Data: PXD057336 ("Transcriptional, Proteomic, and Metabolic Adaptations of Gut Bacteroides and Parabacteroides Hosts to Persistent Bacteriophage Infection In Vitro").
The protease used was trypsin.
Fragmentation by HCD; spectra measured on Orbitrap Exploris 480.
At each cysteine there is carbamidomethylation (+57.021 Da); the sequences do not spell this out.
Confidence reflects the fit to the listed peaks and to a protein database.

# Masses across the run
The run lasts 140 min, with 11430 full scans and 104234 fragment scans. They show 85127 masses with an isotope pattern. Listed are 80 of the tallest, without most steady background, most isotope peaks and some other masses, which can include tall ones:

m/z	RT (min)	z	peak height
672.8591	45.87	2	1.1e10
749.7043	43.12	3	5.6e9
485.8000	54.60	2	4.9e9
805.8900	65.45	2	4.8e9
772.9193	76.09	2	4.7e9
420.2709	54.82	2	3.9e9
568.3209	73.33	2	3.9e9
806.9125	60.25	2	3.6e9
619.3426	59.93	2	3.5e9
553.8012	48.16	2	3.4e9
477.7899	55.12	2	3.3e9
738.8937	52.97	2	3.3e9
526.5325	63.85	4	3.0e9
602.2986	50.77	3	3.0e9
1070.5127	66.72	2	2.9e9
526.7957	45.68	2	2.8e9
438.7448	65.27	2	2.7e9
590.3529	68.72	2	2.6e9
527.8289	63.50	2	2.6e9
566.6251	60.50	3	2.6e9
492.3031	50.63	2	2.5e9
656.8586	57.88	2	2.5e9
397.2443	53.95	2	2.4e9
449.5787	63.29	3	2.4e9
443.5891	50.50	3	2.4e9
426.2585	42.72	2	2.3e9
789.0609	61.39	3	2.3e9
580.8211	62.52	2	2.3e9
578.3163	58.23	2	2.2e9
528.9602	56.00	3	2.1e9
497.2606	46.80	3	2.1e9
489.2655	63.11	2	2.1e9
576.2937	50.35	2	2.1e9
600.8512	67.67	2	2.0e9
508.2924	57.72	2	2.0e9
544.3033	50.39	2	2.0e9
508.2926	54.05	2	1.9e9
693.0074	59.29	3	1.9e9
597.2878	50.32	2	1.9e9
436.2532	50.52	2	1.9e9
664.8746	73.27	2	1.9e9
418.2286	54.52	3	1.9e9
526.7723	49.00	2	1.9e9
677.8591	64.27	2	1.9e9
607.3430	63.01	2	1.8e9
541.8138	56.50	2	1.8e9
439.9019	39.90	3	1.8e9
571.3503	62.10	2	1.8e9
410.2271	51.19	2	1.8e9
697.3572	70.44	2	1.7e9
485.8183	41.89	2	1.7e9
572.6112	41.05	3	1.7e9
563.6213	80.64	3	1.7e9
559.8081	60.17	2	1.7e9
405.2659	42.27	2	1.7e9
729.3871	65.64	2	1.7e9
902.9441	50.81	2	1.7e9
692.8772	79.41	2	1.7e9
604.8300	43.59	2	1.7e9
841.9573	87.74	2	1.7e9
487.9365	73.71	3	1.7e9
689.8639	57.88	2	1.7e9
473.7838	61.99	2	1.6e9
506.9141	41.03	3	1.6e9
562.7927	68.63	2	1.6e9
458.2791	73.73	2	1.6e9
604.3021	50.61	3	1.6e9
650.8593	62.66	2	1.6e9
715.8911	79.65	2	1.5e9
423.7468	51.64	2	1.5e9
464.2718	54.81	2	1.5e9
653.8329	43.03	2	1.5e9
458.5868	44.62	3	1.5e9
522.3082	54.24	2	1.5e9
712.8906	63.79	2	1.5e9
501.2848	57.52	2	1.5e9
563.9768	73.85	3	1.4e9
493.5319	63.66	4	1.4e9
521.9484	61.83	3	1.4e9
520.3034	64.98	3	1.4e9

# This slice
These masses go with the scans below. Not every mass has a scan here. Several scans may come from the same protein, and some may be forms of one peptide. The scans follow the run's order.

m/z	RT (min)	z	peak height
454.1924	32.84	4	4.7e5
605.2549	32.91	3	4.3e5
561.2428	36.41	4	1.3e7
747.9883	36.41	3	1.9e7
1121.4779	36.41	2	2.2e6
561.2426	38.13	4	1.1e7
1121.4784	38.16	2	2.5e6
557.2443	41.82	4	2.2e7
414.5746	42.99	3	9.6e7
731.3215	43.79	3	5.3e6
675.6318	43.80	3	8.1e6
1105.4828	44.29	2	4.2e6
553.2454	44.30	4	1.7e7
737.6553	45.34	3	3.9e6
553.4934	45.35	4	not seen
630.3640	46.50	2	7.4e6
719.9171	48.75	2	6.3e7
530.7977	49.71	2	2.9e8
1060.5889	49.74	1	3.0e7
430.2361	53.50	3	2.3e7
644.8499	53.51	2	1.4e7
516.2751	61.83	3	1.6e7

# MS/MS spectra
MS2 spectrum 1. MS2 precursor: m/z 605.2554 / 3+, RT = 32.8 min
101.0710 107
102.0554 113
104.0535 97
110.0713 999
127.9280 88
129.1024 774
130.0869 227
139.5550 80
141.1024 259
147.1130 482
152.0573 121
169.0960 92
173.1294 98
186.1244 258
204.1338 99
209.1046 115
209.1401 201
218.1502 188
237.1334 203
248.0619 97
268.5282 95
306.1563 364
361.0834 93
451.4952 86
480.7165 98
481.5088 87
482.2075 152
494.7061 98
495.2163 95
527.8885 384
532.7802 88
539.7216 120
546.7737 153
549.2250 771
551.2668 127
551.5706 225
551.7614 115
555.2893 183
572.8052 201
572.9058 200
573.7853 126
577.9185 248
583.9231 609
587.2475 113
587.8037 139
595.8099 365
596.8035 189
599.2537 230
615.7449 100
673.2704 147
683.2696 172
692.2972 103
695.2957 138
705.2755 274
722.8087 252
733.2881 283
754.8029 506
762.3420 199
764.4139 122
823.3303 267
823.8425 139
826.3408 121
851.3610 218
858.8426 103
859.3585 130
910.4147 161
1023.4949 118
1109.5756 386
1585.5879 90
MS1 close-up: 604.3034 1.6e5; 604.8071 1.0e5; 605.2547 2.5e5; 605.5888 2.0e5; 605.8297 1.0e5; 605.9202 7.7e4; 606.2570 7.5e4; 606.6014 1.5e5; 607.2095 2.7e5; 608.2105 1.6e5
Leading candidate: PAHVDSEDHM(ox)ESNMAK
Confidence: tentative, 60%
Could also be: PAHVDSEDHMESNM(ox)AK [tentative, 40%]
Peak annotations for the leading candidate:
imm E 102.06
imm M 104.05
imm H 110.07
y1-H2O+ 129.10
y1-NH3+ 130.09
a2+ 141.10
y1+ 147.11
b2+ 169.10
y2+ 218.15
b3+ 306.16
y8++ 482.21
b9++ 494.71
y9++ 539.72
y14+++ 549.23
y15+++ 572.91
p-CH4SO+++ 583.92
p-H2O+++ 599.25
y12-CH4SO++ 673.27
y12++ 705.28
y13-CH4SO++ 722.81
b13++ 733.29
y13++ 754.80
y7-CH4SO+ 762.34
y14++ 823.33
y7+ 826.34
b8+ 851.36
y15++ 858.84

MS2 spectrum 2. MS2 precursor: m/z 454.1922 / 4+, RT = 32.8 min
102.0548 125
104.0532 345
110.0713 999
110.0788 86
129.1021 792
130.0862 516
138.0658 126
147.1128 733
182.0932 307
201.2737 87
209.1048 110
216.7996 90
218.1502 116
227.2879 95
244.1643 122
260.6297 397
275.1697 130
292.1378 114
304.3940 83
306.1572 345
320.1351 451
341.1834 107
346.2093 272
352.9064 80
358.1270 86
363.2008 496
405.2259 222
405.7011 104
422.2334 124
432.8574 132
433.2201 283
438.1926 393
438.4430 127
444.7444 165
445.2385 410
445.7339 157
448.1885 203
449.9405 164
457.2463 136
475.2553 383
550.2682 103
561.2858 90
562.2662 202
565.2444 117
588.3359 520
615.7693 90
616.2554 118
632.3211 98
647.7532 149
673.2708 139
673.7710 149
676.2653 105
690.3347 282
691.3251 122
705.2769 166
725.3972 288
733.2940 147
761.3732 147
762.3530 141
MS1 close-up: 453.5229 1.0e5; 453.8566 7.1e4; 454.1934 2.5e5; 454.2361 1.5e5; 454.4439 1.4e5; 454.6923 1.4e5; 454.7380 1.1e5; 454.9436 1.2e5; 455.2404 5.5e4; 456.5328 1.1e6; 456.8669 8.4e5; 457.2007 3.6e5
Leading candidate: PAHVDSEDHM(ox)ESNMAK
Confidence: firm, 98%
Could also be: nothing close
Peak annotations:
imm E 102.05
imm M 104.05
imm H 110.07
y1-H2O+ 129.10
y1-NH3+ 130.09
y1+ 147.11
y2+ 218.15
b5++ 260.63
b3+ 306.16
b4+ 405.23
p-CH4SO++++ 438.19
p-CH4SO++++ isotope 438.44
p-NH3++++ 449.94
y5+ 550.27
y11++ 647.75
y12-CH4SO++ 673.27
y12-CH4SO++ isotope 673.77
b12++ 676.27
y12++ 705.28
b13++ 733.29

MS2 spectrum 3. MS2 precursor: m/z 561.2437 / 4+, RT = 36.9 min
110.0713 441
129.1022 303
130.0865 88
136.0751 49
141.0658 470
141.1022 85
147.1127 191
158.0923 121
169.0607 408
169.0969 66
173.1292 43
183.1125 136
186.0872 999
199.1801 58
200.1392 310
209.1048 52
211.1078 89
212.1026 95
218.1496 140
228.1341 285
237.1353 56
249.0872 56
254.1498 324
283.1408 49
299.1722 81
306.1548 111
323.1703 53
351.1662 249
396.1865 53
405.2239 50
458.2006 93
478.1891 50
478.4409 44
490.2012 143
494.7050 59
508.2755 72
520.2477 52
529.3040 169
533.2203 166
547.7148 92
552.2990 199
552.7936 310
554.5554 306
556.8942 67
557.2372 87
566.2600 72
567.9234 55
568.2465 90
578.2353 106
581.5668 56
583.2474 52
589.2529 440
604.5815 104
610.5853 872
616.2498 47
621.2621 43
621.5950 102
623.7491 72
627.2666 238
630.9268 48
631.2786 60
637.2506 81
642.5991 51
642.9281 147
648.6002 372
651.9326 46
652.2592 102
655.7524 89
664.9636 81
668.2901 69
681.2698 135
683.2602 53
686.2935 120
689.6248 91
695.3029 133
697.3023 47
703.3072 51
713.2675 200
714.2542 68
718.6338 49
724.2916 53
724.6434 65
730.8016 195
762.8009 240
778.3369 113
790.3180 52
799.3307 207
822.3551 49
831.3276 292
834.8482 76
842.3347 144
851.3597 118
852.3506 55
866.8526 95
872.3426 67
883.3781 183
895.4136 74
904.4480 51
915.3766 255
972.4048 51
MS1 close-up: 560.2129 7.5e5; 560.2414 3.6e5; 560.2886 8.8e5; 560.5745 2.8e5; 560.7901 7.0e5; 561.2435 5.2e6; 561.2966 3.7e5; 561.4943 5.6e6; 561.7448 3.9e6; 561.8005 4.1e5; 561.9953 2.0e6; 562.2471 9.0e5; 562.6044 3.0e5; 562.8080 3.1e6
Leading candidate: ANINPAHVDSEDHM(ox)ESNM(ox)AK
Confidence: firm, 99%
Could also be: nothing close
Peak annotations:
imm H 110.07
y1-H2O+ 129.10
y1-NH3+ 130.09
internal PA-CO 141.10
y1+ 147.11
a2+ 158.09
b2-NH3+ 169.06
internal PA 169.10
b2+ 186.09
y2-H2O+ 200.14
internal AH 209.10
internal NP 212.10
y2+ 218.15
internal NI 228.13
internal HV 237.14
internal NPA 283.14
b3+ 299.17
internal PAH 306.15
b4-NH3+ 396.19
internal PAHV 405.22
y8-CH4SO++ 458.20
y8++ 490.20
internal PAHVD 520.25
y9++ 547.71
y14+++ 554.56
y5+ 566.26
y15+++ 578.24
y16+++ 610.59
y11-CH4SO++ 623.75
y17+++ 648.60
y11++ 655.75
y12-CH4SO++ 681.27
y18+++ 686.29
y6+ 695.30
y12++ 713.27
y13-CH4SO++ 730.80
y13++ 762.80
y7-CH4SO+ 778.34
y14-CH4SO++ 799.33
y14++ 831.33
y15-CH4SO++ 834.85
y7+ 842.33
y15++ 866.85
y16-CH4SO++ 883.38
y16++ 915.38
y17++ 972.40

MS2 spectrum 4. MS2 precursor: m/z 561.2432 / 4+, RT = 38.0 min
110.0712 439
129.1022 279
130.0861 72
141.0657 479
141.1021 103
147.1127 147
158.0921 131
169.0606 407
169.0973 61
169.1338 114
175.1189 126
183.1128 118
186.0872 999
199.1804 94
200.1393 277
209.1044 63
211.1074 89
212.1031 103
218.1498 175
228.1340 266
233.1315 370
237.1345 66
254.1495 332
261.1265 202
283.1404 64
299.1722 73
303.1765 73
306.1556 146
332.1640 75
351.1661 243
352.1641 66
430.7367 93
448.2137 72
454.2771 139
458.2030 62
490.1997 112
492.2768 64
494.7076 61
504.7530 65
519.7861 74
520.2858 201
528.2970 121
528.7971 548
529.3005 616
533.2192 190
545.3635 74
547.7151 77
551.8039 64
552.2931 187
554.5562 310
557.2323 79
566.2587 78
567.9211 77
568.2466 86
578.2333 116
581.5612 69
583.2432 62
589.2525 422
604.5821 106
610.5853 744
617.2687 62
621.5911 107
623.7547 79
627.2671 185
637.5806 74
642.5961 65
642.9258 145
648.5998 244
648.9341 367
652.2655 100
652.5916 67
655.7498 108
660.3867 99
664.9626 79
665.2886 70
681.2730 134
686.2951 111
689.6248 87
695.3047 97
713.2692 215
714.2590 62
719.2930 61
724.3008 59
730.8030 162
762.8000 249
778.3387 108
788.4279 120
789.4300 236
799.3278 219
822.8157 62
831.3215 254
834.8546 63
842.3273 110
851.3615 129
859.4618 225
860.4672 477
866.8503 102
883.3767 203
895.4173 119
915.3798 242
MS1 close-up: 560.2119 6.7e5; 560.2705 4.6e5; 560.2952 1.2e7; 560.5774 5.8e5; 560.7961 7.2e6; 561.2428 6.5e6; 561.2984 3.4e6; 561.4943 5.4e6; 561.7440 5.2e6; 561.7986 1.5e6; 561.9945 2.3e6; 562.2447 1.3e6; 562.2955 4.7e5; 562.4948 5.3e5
The same precursor as scan 3. Shared peaks include scan 3's y14++, y14+++, y15++, y15+++, y16++, y16+++, y17+++ and y18+++.
Leading candidate: ANINPAHVDSEDHM(ox)ESNM(ox)AK
Confidence: firm, 99%
Could also be: nothing close
Peak annotations:
imm H 110.07
y1-H2O+ 129.10
y1-NH3+ 130.09
y1+ 147.11
a2+ 158.09
b2-NH3+ 169.06
b2+ 186.09
y2-H2O+ 200.14
y2+ 218.15
internal NPA 283.14
b3+ 299.17
internal PAH 306.16
b7-NH3++ 351.17
internal HVD 352.16
y8-CH4SO++ 458.20
y8++ 490.20
y9++ 547.72
y14+++ 554.56
y5+ 566.26
y15+++ 578.23
y16+++ 610.59
y11-CH4SO++ 623.75
y17+++ 648.60
y17+++ isotope 648.93
y11++ 655.75
y18+++ 686.30
y6+ 695.30
y12++ 713.27
y19+++ 724.30
y13-CH4SO++ 730.80
y13++ 762.80
y7-CH4SO+ 778.34
y14-CH4SO++ 799.33
y14-NH3++ 822.82
y14++ 831.32
y15-CH4SO++ 834.85
y7+ 842.33
y15++ 866.85
y16-CH4SO++ 883.38
y16++ 915.38

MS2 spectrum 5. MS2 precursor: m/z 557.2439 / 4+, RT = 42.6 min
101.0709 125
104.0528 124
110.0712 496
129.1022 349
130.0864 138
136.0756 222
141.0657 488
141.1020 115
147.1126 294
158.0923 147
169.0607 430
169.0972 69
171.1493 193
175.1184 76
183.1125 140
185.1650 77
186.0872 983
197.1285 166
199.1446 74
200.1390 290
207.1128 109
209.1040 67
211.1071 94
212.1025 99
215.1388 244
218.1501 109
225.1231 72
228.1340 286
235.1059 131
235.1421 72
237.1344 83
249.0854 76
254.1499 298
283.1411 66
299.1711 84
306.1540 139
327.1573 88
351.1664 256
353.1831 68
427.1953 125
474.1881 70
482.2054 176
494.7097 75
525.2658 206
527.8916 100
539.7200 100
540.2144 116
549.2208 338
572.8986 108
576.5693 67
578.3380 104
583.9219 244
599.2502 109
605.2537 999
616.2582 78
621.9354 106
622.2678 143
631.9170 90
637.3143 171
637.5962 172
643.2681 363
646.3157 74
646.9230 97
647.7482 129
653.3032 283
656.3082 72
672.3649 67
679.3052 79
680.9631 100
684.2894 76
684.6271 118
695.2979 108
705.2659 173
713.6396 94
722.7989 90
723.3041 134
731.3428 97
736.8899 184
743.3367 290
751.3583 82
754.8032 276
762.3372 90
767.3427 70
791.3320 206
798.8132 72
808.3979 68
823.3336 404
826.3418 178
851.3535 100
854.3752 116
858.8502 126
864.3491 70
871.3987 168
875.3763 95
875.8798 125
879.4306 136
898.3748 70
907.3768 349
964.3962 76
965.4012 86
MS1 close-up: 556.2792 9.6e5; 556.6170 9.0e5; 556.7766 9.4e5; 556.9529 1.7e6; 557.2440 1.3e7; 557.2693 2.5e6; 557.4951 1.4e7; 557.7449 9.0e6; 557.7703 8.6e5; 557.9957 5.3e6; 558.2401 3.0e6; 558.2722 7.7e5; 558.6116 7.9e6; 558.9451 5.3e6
Compared with scan 4, the neutral mass is about 16.00 Da lighter. Recurring here: scan 4's b2+, b3+, y1+ and y2+. Shifted by that mass, divided by the ion's charge: scan 4's y6+ to 679.31, y7+ to 826.34, y8++ to 482.21, y9++ to 539.72, y11++ to 647.75.
Leading candidate: ANINPAHVDSEDHM(ox)ESNMAK
Confidence: fair, 65%
Could also be: ANINPAHVDSEDHMESNM(ox)AK [speculative, 35%]
Peak annotations for the leading candidate:
imm M 104.05
imm H 110.07
y1-H2O+ 129.10
y1-NH3+ 130.09
internal PA-CO 141.10
y1+ 147.11
a2+ 158.09
b2-NH3+ 169.06
internal PA 169.10
b2+ 186.09
y2-H2O+ 200.14
internal AH 209.10
internal NP 212.10
y2+ 218.15
internal NI 228.13
internal HV 237.13
internal NPA 283.14
b3+ 299.17
internal PAH 306.15
y8++ 482.21
y9++ 539.72
y14+++ 549.22
y15+++ 572.90
y16+++ 605.25
y17+++ 643.27
y11++ 647.75
y6+ 679.31
y18+++ 680.96
y12++ 705.27
y13-CH4SO++ 722.80
y13-CH4SO++ isotope 723.30
y13++ 754.80
y14-CH4SO++ 791.33
y14++ 823.33
y7+ 826.34
y15++ 858.85
y16-CH4SO++ 875.38
y16-CH4SO++ isotope 875.88
y16-H2O++ 898.37
y16++ 907.38
y17++ 964.40

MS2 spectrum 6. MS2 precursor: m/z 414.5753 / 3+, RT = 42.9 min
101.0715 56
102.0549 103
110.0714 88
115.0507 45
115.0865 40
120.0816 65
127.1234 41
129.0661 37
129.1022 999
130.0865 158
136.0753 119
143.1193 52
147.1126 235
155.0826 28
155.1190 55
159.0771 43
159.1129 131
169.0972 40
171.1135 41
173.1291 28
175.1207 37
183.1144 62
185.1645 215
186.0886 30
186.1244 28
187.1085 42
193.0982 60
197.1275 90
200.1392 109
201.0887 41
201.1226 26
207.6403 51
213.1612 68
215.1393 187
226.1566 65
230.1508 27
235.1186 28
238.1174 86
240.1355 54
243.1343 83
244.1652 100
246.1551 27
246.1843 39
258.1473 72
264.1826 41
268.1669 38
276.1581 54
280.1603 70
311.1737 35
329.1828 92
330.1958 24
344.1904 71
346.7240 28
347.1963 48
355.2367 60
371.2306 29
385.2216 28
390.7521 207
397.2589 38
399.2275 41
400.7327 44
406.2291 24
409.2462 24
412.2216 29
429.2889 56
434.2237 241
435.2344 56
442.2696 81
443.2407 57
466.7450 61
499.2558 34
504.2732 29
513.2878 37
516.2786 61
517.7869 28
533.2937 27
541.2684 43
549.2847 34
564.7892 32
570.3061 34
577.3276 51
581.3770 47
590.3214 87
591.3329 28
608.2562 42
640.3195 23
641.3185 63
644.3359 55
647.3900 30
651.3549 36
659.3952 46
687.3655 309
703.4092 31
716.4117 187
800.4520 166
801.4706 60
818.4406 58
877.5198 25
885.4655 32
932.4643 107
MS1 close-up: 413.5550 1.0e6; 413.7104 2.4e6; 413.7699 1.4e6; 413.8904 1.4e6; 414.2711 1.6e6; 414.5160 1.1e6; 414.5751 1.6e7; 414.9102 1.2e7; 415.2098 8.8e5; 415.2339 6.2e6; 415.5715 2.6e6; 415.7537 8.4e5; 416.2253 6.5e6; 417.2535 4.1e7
Leading candidate: AKEIIAT(-h2o)VSAEK
Confidence: good, 90%
Could also be: nothing close
Peak annotations:
imm E 102.05
y1-H2O+ 129.10
y1-NH3+ 130.09
y1+ 147.11
b2-NH3+ 183.11
b2+ 200.14
y2-H2O+ 258.15
internal IAT(-h2o) 268.17
y2+ 276.16
b3-H2O+ 311.17
b3+ 329.18
y7++ 344.19
y3+ 347.20
internal KEI 371.23
y8++ 400.73
y4+ 434.22
b4+ 442.27
y10-NH3++ 513.29
y5+ 533.29
y11-NH3++ 577.33
y7+ 687.37
y8+ 800.45
b9-H2O+ 877.52

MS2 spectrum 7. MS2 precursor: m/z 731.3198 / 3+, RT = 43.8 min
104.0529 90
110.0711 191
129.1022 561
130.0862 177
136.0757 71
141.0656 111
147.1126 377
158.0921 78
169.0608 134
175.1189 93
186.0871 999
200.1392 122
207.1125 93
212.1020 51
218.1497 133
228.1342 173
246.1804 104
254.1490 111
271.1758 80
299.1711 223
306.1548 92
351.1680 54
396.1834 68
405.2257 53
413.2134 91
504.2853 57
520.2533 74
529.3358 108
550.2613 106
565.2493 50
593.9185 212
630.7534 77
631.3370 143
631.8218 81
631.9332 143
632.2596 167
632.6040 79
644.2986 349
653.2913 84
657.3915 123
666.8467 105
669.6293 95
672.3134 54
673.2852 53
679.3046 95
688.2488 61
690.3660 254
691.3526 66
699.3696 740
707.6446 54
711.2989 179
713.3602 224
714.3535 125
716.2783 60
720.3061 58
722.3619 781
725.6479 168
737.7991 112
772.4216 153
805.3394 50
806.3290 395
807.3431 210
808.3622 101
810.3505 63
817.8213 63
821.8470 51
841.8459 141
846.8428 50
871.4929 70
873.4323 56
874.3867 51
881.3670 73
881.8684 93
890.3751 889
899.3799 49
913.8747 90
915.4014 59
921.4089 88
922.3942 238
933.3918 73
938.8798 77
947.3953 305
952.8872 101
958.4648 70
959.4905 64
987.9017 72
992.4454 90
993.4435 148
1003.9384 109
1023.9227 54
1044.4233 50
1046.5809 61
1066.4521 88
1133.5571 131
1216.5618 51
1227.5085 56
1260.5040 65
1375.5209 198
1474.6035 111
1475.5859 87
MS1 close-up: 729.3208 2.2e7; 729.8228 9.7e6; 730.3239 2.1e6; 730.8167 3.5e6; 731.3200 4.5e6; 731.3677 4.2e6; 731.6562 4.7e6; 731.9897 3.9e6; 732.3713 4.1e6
Compared with scan 4, this peptide measures about 50.01 Da lighter. Shared peaks include that scan's b2+, b3+, y1+ and y2+. Shifted by that mass, divided by the ion's charge: that scan's y11++ to 630.75, y13++ to 737.80, y14++ to 806.33, y15++ to 841.85, y16++ to 890.38.
Leading candidate: ANINPAHVDSED(-h2o)HMESNMAK
Confidence: fair, 65%
Could also be: ANINPAHVDSE(-h2o)DHMESNMAK [speculative, 10%]; ANINPAHVDS(-h2o)EDHMESNMAK [speculative, 10%]
Peak annotations for the leading candidate:
imm M 104.05
imm H 110.07
y1-H2O+ 129.10
y1-NH3+ 130.09
y1+ 147.11
a2+ 158.09
b2-NH3+ 169.06
b2+ 186.09
y2-H2O+ 200.14
internal NP 212.10
y2+ 218.15
internal NI 228.13
a3+ 271.18
b3+ 299.17
internal PAH 306.15
b7-NH3++ 351.17
b4-NH3+ 396.18
internal PAHV 405.23
b4+ 413.21
internal PAHVD 520.25
y5+ 550.26
y11++ 630.75
y17+++ 631.93
y18+++ 669.63
y6+ 679.30
y19+++ 707.64
p-NH3+++ 725.65
y13++ 737.80
y14++ 806.33
y7+ 810.35
b15++ 821.85
y15++ 841.85
y16-H2O++ 881.37
y16-NH3++ 881.87
y16++ 890.38
b17-NH3++ 913.87
b17++ 922.39
y17-NH3++ 938.88
y8+ 947.40
b18++ 987.90
y18++ 1003.94
y9+ 1044.42
y11+ 1260.50
y12+ 1375.52
y13+ 1474.60

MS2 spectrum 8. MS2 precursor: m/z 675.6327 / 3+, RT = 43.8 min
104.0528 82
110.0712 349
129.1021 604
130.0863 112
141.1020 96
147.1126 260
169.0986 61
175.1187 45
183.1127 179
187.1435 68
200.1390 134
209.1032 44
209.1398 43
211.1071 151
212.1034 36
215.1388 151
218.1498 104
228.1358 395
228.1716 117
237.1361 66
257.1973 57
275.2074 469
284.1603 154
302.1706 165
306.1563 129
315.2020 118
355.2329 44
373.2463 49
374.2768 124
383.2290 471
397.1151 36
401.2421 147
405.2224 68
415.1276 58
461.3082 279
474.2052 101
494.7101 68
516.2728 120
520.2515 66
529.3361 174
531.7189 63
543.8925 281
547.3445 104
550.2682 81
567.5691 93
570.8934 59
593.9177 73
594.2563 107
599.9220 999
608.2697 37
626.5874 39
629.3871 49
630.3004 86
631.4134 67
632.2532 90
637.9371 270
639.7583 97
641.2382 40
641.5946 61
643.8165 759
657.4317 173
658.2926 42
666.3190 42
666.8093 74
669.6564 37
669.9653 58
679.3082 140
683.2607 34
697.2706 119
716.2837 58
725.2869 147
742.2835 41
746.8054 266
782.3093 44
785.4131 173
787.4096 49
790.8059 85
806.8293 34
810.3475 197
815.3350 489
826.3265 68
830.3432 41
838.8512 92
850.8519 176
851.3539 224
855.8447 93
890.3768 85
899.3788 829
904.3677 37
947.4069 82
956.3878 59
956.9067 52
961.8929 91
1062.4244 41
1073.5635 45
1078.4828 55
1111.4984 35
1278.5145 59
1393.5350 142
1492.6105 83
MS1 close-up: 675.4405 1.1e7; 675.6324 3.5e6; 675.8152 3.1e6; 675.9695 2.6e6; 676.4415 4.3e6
Relative to scan 2, this peptide measures about 211.14 Da heavier. Shared peaks include scan 2's y1+, y2+ and y5+. Shifted by that mass, divided by the ion's charge: scan 2's b13++ to 838.85 (b15++ here).
Leading candidate: INPAHVDSEDHMESNMAK
Confidence: firm, 99%
Could also be: nothing close
Peak annotations:
imm M 104.05
imm H 110.07
y1-H2O+ 129.10
y1-NH3+ 130.09
y1+ 147.11
a2+ 200.14
b2-NH3+ 211.11
y2+ 218.15
b2+ 228.14
internal PAH 306.16
internal PAHV 405.22
y8++ 474.21
internal PAHVD 520.25
y9++ 531.72
y5+ 550.27
y15+++ 567.57
y16+++ 599.92
b11++ 608.27
y17+++ 637.94
y11++ 639.76
y6+ 679.31
y12++ 697.27
y13++ 746.81
y7+ 810.35
y14++ 815.34
b15-NH3++ 830.34
b15++ 838.85
y15++ 850.85
y15++ isotope 851.35
y16-H2O++ 890.38
y16++ 899.38
b16++ 904.37
y8+ 947.41
y9+ 1062.42
b10+ 1078.48
y11+ 1278.51
y12+ 1393.54
y13+ 1492.61

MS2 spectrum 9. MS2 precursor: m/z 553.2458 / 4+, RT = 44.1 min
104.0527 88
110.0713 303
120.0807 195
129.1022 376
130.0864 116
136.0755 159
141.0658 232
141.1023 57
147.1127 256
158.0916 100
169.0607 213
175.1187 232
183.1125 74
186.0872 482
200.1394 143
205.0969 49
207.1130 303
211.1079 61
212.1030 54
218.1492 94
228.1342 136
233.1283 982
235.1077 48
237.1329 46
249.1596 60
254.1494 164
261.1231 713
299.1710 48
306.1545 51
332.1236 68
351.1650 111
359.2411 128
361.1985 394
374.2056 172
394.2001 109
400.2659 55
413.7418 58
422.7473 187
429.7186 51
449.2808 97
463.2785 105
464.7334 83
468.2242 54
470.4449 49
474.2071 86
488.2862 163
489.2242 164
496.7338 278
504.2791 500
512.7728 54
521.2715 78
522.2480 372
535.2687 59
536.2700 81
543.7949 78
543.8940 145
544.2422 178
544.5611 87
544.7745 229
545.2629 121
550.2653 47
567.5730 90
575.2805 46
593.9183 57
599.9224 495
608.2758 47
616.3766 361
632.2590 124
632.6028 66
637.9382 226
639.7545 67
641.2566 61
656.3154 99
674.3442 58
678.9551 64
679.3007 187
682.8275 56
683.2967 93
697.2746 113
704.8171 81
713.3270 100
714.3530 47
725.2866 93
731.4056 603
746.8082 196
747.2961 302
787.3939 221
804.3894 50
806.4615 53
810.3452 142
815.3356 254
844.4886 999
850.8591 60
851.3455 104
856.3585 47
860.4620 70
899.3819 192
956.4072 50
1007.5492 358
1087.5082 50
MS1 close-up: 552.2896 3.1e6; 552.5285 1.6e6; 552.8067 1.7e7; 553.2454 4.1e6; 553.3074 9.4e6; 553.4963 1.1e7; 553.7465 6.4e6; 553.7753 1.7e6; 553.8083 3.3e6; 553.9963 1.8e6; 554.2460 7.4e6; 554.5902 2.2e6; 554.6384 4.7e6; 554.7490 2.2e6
Against scan 4, this peptide measures about 31.99 Da lighter. The peaks in common include that scan's b2+, b3+, y1+ and y2+. Shifted by that mass, divided by the ion's charge: scan 4's y7+ to 810.35, y8++ to 474.21, y11++ to 639.75, y12++ to 697.27, y13++ to 746.81.
Leading candidate: ANINPAHVDSEDHMESNMAK
Confidence: firm, 99%
Could also be: nothing close
Peak annotations:
imm M 104.05
imm H 110.07
y1-H2O+ 129.10
y1-NH3+ 130.09
y1+ 147.11
a2+ 158.09
b2-NH3+ 169.06
b2+ 186.09
y2-H2O+ 200.14
y2+ 218.15
b3+ 299.17
internal PAH 306.15
y8++ 474.21
y14+++ 543.89
y5+ 550.27
y15+++ 567.57
y16+++ 599.92
y17+++ 637.94
y11++ 639.75
y6+ 679.30
y12++ 697.27
y13++ 746.81
y7+ 810.35
y14++ 815.34
y15++ 850.86
y16++ 899.38
y17++ 956.41

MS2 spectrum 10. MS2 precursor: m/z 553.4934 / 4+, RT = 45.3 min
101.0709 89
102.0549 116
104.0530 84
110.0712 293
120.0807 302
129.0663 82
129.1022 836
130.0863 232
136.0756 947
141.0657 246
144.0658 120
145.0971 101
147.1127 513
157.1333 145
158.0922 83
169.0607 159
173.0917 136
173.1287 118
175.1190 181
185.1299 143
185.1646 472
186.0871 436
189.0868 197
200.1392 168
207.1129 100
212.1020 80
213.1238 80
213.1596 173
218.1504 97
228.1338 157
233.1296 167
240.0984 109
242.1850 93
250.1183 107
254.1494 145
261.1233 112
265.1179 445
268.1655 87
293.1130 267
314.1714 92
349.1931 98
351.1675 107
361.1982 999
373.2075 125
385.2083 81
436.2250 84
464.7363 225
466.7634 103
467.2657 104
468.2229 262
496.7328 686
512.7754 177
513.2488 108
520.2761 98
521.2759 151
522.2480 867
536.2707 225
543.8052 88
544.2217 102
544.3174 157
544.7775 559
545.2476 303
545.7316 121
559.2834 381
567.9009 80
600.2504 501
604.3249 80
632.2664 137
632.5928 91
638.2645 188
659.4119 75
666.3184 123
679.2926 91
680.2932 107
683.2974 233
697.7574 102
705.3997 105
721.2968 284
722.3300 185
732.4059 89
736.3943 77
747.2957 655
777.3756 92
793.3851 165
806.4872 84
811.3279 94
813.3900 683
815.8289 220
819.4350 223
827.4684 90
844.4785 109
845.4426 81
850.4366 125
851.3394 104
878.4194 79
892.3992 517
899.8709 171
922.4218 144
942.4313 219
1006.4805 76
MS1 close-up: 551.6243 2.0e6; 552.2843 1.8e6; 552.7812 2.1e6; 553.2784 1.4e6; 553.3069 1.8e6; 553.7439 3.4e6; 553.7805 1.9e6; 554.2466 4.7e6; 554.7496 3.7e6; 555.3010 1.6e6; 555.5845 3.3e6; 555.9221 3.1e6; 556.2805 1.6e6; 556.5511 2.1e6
Relative to scan 9, this peptide measures about 0.99 Da heavier. Shared peaks include scan 9's b2+, y1+ and y2+. Moved by the same mass, divided by the ion's charge: scan 9's y6+ to 680.29, y7+ to 811.33, y12++ to 697.76, y13++ to 747.30, y14++ to 815.83.
Leading candidate: ANINPAHVDSEDHMESN(deam)MAK
Confidence: good, 95%
Could also be: nothing close
Peak annotations:
imm E 102.05
imm M 104.05
imm H 110.07
y1-H2O+ 129.10
y1-NH3+ 130.09
y1+ 147.11
a2+ 158.09
b2-NH3+ 169.06
b2+ 186.09
y2-H2O+ 200.14
y2+ 218.15
y3+ 349.19
b7-NH3++ 351.17
y14+++ 544.22
y15+++ 567.90
y16+++ 600.25
y17+++ 638.26
y6+ 680.29
y12++ 697.76
y13++ 747.30
y7+ 811.33
y14++ 815.83
y15++ 851.34
y16++ 899.87

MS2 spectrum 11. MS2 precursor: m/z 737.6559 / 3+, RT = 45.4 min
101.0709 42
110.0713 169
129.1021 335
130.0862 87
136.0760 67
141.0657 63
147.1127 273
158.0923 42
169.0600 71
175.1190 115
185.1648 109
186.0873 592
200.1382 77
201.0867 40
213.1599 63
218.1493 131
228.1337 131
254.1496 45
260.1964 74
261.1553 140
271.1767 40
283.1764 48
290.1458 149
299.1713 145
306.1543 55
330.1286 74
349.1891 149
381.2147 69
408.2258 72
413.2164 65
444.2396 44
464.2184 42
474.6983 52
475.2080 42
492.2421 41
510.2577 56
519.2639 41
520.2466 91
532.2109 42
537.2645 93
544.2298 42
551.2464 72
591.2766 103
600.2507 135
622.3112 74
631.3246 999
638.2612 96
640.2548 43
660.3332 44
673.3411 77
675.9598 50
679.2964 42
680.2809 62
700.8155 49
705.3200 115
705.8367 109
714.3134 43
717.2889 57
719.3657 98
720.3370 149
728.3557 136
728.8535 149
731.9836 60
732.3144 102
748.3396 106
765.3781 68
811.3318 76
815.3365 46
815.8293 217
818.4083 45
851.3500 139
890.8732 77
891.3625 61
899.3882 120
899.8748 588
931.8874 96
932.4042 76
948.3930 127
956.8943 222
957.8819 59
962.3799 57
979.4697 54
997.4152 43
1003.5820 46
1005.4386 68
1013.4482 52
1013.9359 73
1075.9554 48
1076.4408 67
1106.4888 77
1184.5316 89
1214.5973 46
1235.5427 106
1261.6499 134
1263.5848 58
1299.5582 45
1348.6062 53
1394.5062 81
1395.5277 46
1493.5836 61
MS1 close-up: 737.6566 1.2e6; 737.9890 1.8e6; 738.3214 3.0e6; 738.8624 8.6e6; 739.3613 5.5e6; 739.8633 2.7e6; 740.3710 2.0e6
The same neutral mass as scan 10, at another charge and at about the same time. The peaks in common include that scan's y2+, y3+, y6+, y7+, y14++, y15++, y16++ and y17+++.
Leading candidate: ANINPAHVDSEDHMESN(deam)MAK
Confidence: firm, 99%
Could also be: nothing close
Peak annotations:
imm H 110.07
y1-H2O+ 129.10
y1-NH3+ 130.09
y1+ 147.11
a2+ 158.09
b2-NH3+ 169.06
b2+ 186.09
y2-H2O+ 200.14
y2+ 218.15
a3+ 271.18
b3+ 299.17
internal PAH 306.15
y3+ 349.19
b4+ 413.22
y4+ 464.22
y8++ 474.70
b5+ 510.26
y9++ 532.21
y5+ 551.25
y17+++ 638.26
y11++ 640.25
y18+++ 675.96
y6+ 680.28
b13++ 700.82
p-NH3+++ 731.98
p-NH3+++ isotope 732.31
y7+ 811.33
y14++ 815.83
y15++ 851.35
y16-H2O++ 890.87
y16-NH3++ 891.36
y16++ 899.87
b17++ 931.89
y8+ 948.39
y17++ 956.89
b18++ 997.42
y18++ 1013.45
b12+ 1263.58
y12+ 1394.51
y13+ 1493.58

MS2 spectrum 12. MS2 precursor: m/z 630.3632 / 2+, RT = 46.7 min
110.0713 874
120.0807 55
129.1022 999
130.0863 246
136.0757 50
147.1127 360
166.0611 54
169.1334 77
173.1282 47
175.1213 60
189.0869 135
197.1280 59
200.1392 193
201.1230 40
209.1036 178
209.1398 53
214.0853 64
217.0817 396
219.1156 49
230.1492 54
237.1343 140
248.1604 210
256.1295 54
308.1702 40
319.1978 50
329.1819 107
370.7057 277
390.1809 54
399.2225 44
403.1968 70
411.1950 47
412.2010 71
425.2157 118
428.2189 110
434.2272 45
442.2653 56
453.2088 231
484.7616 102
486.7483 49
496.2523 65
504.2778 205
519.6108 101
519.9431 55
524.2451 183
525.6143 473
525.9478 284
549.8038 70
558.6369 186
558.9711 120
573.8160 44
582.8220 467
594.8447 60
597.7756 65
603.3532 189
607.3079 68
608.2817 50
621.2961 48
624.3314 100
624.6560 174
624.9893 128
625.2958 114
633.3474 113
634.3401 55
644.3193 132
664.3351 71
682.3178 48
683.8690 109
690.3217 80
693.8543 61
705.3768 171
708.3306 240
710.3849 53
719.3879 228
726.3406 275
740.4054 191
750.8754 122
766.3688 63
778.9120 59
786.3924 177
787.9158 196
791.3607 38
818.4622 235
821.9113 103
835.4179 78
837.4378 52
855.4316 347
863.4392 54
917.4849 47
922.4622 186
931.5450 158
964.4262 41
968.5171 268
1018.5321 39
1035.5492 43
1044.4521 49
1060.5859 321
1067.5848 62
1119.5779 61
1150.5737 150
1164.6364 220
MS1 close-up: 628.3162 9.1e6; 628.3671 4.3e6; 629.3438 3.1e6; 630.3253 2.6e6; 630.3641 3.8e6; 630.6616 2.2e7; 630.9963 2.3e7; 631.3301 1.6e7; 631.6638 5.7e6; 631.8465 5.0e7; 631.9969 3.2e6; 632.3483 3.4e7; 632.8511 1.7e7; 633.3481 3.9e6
Relative to scan 6, the neutral mass is about 18.01 Da heavier. The peaks in common include that scan's b2+, b3+, b4+, y1+ and y4+. Shifted by that mass: scan 6's y7+ to 705.38, y8+ to 818.46.
Leading candidate: AKEIIATVSAEK
Confidence: good, 90%
Could also be: nothing close
Peak annotations:
y1-H2O+ 129.10
y1-NH3+ 130.09
y1+ 147.11
b2+ 200.14
b3+ 329.18
y4+ 434.23
b4+ 442.27
y11++ 594.84
y6+ 634.34
y7+ 705.38
y8+ 818.46
y9+ 931.55
y10+ 1060.59
Probably mixed in: SEVHATTPVLDHVNAATK (3+, m/z 630.66): b2+ 217.08, y2+ 248.16, y3+ 319.20, b4+ 453.21, y5+ 504.28, b5+ 524.25, b6+ 625.30, b7+ 726.34, y7+ 740.41, y8+ 855.43, b9+ 922.46, y9+ 968.52, b10+ 1035.55, y10+ 1067.58, b11+ 1150.57, y11+ 1164.64

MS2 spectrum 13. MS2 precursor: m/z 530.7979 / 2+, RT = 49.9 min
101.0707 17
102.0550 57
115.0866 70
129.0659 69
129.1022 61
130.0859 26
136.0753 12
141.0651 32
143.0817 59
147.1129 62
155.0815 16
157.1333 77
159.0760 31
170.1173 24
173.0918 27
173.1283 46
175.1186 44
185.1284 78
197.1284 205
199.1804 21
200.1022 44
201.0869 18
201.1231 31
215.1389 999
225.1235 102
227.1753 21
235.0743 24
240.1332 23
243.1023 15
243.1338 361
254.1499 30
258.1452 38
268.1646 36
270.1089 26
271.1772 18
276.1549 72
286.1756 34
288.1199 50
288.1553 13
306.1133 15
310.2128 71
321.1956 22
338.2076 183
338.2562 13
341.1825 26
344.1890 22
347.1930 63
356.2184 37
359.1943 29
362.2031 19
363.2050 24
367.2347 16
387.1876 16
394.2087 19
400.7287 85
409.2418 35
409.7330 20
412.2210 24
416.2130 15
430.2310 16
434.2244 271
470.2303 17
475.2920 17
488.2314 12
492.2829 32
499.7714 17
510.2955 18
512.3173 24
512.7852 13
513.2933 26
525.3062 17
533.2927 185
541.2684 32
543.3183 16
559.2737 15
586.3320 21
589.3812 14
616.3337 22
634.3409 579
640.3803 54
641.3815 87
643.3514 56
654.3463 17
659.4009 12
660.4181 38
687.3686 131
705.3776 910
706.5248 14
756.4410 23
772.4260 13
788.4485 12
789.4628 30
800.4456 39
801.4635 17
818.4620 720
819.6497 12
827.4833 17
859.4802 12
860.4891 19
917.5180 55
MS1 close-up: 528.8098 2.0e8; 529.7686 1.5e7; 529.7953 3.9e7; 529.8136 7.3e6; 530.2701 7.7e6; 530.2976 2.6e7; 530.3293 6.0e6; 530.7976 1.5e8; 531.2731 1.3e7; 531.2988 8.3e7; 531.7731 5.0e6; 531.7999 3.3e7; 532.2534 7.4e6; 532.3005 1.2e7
Against scan 12, the neutral mass is about 199.13 Da lighter. Shared peaks include that scan's y1+, y4+, y6+, y7+ and y8+. Shifted by that mass: that scan's b4+ to 243.13 (b2+ here).
Leading candidate: EIIATVSAEK
Confidence: firm, 99%
Could also be: nothing close
Peak annotations:
a1+ 102.06
y1-H2O+ 129.10
y1-NH3+ 130.09
internal SA-H2O 141.07
y1+ 147.11
internal AT-H2O 155.08
internal IA-CO 157.13
internal SA 159.08
internal AT 173.09
internal TV-CO 173.13
internal IA 185.13
internal II-CO 199.18
internal AE 201.09
internal TV 201.12
a2+ 215.14
b2-H2O+ 225.12
internal II 227.18
b2+ 243.13
y2-H2O+ 258.15
internal IAT-H2O 268.16
internal SAE-H2O 270.11
y2+ 276.15
internal IAT 286.18
internal SAE 288.12
internal TVS 288.16
b3-H2O+ 338.21
y7-H2O++ 344.19
y3+ 347.19
b3+ 356.22
internal ATVS 359.19
internal VSAE 387.19
y8-H2O++ 400.73
b4-H2O+ 409.24
y8++ 409.73
y4-H2O+ 416.21
y4+ 434.22
b5-H2O+ 510.30
y5+ 533.29
y6-H2O+ 616.33
y6+ 634.34
y7-H2O+ 687.37
y7+ 705.38
y8-H2O+ 800.45
y8+ 818.46
Probably mixed in: M(ox)SALGPGGLSR (2+, m/z 531.27): y1+ 175.12, b2+ 235.07, b3+ 306.11, y6+ 586.33, y7+ 643.35, y8+ 756.44

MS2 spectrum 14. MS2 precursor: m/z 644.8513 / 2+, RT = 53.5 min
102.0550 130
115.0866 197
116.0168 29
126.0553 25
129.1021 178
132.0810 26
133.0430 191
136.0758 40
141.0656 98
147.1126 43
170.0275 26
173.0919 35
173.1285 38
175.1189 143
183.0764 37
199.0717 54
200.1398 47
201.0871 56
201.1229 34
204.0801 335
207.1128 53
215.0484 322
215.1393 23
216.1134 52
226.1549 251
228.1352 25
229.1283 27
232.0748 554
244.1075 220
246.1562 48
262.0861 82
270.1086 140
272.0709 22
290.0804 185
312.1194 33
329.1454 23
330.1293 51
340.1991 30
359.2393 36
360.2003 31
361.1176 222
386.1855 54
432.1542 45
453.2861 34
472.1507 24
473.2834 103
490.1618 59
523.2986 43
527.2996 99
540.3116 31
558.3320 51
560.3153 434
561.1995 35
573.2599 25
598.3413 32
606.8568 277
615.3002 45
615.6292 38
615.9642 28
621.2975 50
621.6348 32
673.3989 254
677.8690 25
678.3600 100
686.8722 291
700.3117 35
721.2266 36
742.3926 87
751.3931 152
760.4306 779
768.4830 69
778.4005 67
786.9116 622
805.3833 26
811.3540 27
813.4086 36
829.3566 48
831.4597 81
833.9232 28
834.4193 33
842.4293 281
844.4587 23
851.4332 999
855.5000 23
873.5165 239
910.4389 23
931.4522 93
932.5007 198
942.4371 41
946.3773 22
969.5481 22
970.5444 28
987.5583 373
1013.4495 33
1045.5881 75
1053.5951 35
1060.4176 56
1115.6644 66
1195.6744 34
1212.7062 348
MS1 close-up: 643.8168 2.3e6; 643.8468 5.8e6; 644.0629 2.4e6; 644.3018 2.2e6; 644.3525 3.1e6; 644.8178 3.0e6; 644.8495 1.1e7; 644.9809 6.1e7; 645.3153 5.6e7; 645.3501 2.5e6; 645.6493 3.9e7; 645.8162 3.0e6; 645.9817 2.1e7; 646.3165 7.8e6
Leading candidate: GWITAEDVAKAK
Confidence: good, 90%
Could also be: nothing close
Peak annotations:
imm E 102.06
y1-H2O+ 129.10
y1+ 147.11
y2-H2O+ 200.14
y2-NH3+ 201.12
a2+ 216.11
b2+ 244.11
y10++ 523.30
y8+ 831.46
y9+ 932.50
y10+ 1045.59
Probably mixed in: ACEAECPKNISISNIAR (3+, m/z 644.98): y1+ 175.12, b2+ 232.07, y2+ 246.16, y3+ 359.24, b3+ 361.12, b4+ 432.15, y4+ 473.28, y5+ 560.32, b5+ 561.20, y6+ 673.40, b6+ 721.23, y7+ 760.43, y8+ 873.52, b8+ 946.38, y9+ 987.56, b9+ 1060.42, y11+ 1212.71

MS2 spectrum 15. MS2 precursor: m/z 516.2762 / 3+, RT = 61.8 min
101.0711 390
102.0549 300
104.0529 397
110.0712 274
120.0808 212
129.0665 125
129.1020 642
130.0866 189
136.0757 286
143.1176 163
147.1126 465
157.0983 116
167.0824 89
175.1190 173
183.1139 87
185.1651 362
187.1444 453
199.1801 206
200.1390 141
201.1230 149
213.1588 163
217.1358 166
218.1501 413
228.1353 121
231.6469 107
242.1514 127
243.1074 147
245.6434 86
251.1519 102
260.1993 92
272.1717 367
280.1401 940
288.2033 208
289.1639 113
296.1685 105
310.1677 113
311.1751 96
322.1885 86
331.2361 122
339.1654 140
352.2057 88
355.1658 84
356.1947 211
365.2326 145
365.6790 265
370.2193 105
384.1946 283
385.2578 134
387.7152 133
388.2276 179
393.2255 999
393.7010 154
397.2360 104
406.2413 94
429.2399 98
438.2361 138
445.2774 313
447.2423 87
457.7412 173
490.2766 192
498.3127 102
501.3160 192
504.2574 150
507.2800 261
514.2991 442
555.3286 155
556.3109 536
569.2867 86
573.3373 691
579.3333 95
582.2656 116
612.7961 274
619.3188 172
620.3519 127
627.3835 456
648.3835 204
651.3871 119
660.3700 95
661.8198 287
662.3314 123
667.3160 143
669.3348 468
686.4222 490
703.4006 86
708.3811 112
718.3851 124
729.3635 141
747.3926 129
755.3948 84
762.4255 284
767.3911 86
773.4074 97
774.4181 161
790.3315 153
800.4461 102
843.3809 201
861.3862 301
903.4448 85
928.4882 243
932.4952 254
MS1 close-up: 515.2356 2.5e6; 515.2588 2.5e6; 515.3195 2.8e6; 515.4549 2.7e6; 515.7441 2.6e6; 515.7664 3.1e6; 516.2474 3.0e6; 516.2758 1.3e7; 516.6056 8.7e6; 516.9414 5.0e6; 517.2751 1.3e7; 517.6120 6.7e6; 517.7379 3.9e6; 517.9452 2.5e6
Leading candidate: AAHLPEQ(-nh3)MIQNIAK
Confidence: fair, 70%
Could also be: nothing close
Peak annotations:
imm Q 101.07
imm E 102.05
imm M 104.05
imm H 110.07
y1-H2O+ 129.10
y1-NH3+ 130.09
y1+ 147.11
y2-H2O+ 200.14
y2-NH3+ 201.12
y2+ 218.15
b5++ 245.64
b3+ 280.14
b6++ 310.17
internal AHL 322.19
y3+ 331.24
internal IQN 356.19
a4+ 365.23
b7++ 365.68
b4+ 393.23
y4+ 445.28
b5+ 490.28
y5-NH3+ 556.31
y10-NH3++ 569.29
y5+ 573.34
b6+ 619.32
y6+ 686.42
y7-NH3+ 800.45
b8-H2O+ 843.38
b8+ 861.39
y8+ 928.49

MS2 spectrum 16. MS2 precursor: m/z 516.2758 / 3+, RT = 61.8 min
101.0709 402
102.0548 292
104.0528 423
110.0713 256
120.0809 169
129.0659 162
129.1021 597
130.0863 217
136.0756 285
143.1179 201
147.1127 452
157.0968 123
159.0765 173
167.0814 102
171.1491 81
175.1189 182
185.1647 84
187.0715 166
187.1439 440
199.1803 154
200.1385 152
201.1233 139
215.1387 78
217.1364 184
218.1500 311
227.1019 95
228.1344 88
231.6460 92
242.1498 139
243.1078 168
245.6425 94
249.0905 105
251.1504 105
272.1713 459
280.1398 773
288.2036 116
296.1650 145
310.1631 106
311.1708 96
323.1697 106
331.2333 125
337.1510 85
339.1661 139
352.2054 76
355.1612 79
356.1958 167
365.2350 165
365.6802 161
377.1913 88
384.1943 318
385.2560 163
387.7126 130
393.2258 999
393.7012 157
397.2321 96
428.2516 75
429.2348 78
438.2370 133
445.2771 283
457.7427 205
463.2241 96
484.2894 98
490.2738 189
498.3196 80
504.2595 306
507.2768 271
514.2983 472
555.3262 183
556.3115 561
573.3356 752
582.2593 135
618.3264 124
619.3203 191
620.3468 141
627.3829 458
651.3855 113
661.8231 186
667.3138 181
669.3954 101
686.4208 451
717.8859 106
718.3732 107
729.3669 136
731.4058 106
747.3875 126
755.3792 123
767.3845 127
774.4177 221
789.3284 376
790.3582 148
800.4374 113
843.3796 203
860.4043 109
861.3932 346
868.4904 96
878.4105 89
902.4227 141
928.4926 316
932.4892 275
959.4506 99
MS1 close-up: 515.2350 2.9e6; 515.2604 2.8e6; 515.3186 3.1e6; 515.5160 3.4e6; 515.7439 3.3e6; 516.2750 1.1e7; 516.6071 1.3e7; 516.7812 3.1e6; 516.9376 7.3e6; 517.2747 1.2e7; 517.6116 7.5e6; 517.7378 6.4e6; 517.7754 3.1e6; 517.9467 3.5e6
Leading candidate: AAHLPEQ(-nh3)MIQNIAK
Confidence: tentative, 50%
Could also be: nothing close
Peak annotations:
imm Q 101.07
imm E 102.05
imm M 104.05
imm H 110.07
y1-H2O+ 129.10
y1-NH3+ 130.09
y1+ 147.11
y2-H2O+ 200.14
y2-NH3+ 201.12
y2+ 218.15
b5++ 245.64
b3+ 280.14
b6++ 310.16
y3+ 331.23
internal IQN 356.20
b7++ 365.68
b4+ 393.23
y4-NH3+ 428.25
y4+ 445.28
b5+ 490.27
y5-NH3+ 556.31
y5+ 573.34
internal PEQ(-nh3)MI 582.26
b6+ 619.32
y6-NH3+ 669.40
y6+ 686.42
y7-NH3+ 800.44
b8-H2O+ 843.38
b8+ 861.39
y8+ 928.49

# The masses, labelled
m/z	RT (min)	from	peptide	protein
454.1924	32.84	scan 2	PAHVDSEDHM(ox)ESNMAK	tsf
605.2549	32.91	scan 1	PAHVDSEDHM(ox)ESNMAK (site uncertain)	tsf
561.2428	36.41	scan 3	ANINPAHVDSEDHM(ox)ESNM(ox)AK	tsf
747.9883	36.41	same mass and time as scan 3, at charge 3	ANINPAHVDSEDHM(ox)ESNM(ox)AK	tsf
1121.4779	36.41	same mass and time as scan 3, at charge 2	ANINPAHVDSEDHM(ox)ESNM(ox)AK	tsf
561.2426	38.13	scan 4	ANINPAHVDSEDHM(ox)ESNM(ox)AK	tsf
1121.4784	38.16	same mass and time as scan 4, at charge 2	ANINPAHVDSEDHM(ox)ESNM(ox)AK	tsf
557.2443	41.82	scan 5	ANINPAHVDSEDHM(ox)ESNMAK (site uncertain)	tsf
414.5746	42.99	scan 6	AKEIIAT(-h2o)VSAEK	tsf
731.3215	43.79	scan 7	ANINPAHVDSED(-h2o)HMESNMAK (site uncertain)	tsf
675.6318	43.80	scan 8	INPAHVDSEDHMESNMAK	tsf
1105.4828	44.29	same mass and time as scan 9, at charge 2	ANINPAHVDSEDHMESNMAK	tsf
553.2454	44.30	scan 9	ANINPAHVDSEDHMESNMAK	tsf
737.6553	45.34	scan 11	ANINPAHVDSEDHMESN(deam)MAK	tsf
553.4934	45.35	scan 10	ANINPAHVDSEDHMESN(deam)MAK	tsf
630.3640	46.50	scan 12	AKEIIATVSAEK	tsf
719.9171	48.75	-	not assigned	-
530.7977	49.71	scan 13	EIIATVSAEK	tsf
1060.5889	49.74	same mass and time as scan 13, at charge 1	EIIATVSAEK	tsf
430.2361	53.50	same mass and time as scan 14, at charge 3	GWITAEDVAKAK	tsf
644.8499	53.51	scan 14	GWITAEDVAKAK	tsf
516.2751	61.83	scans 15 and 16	AAHLPEQ(-nh3)MIQNIAK (uncertain)	tsf, if the peptide is right

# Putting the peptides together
- Scans 1, 2, 3, 4, 5, 6, 7, 8, 9, 10, 11, 12, 13 and 14: 6 peptides of Elongation factor Ts (tsf, A0A415MTS2, Bacteroides intestinalis). These scans cover residues 226-267 of its 330 residues. Scans 15 and 16 may belong here too.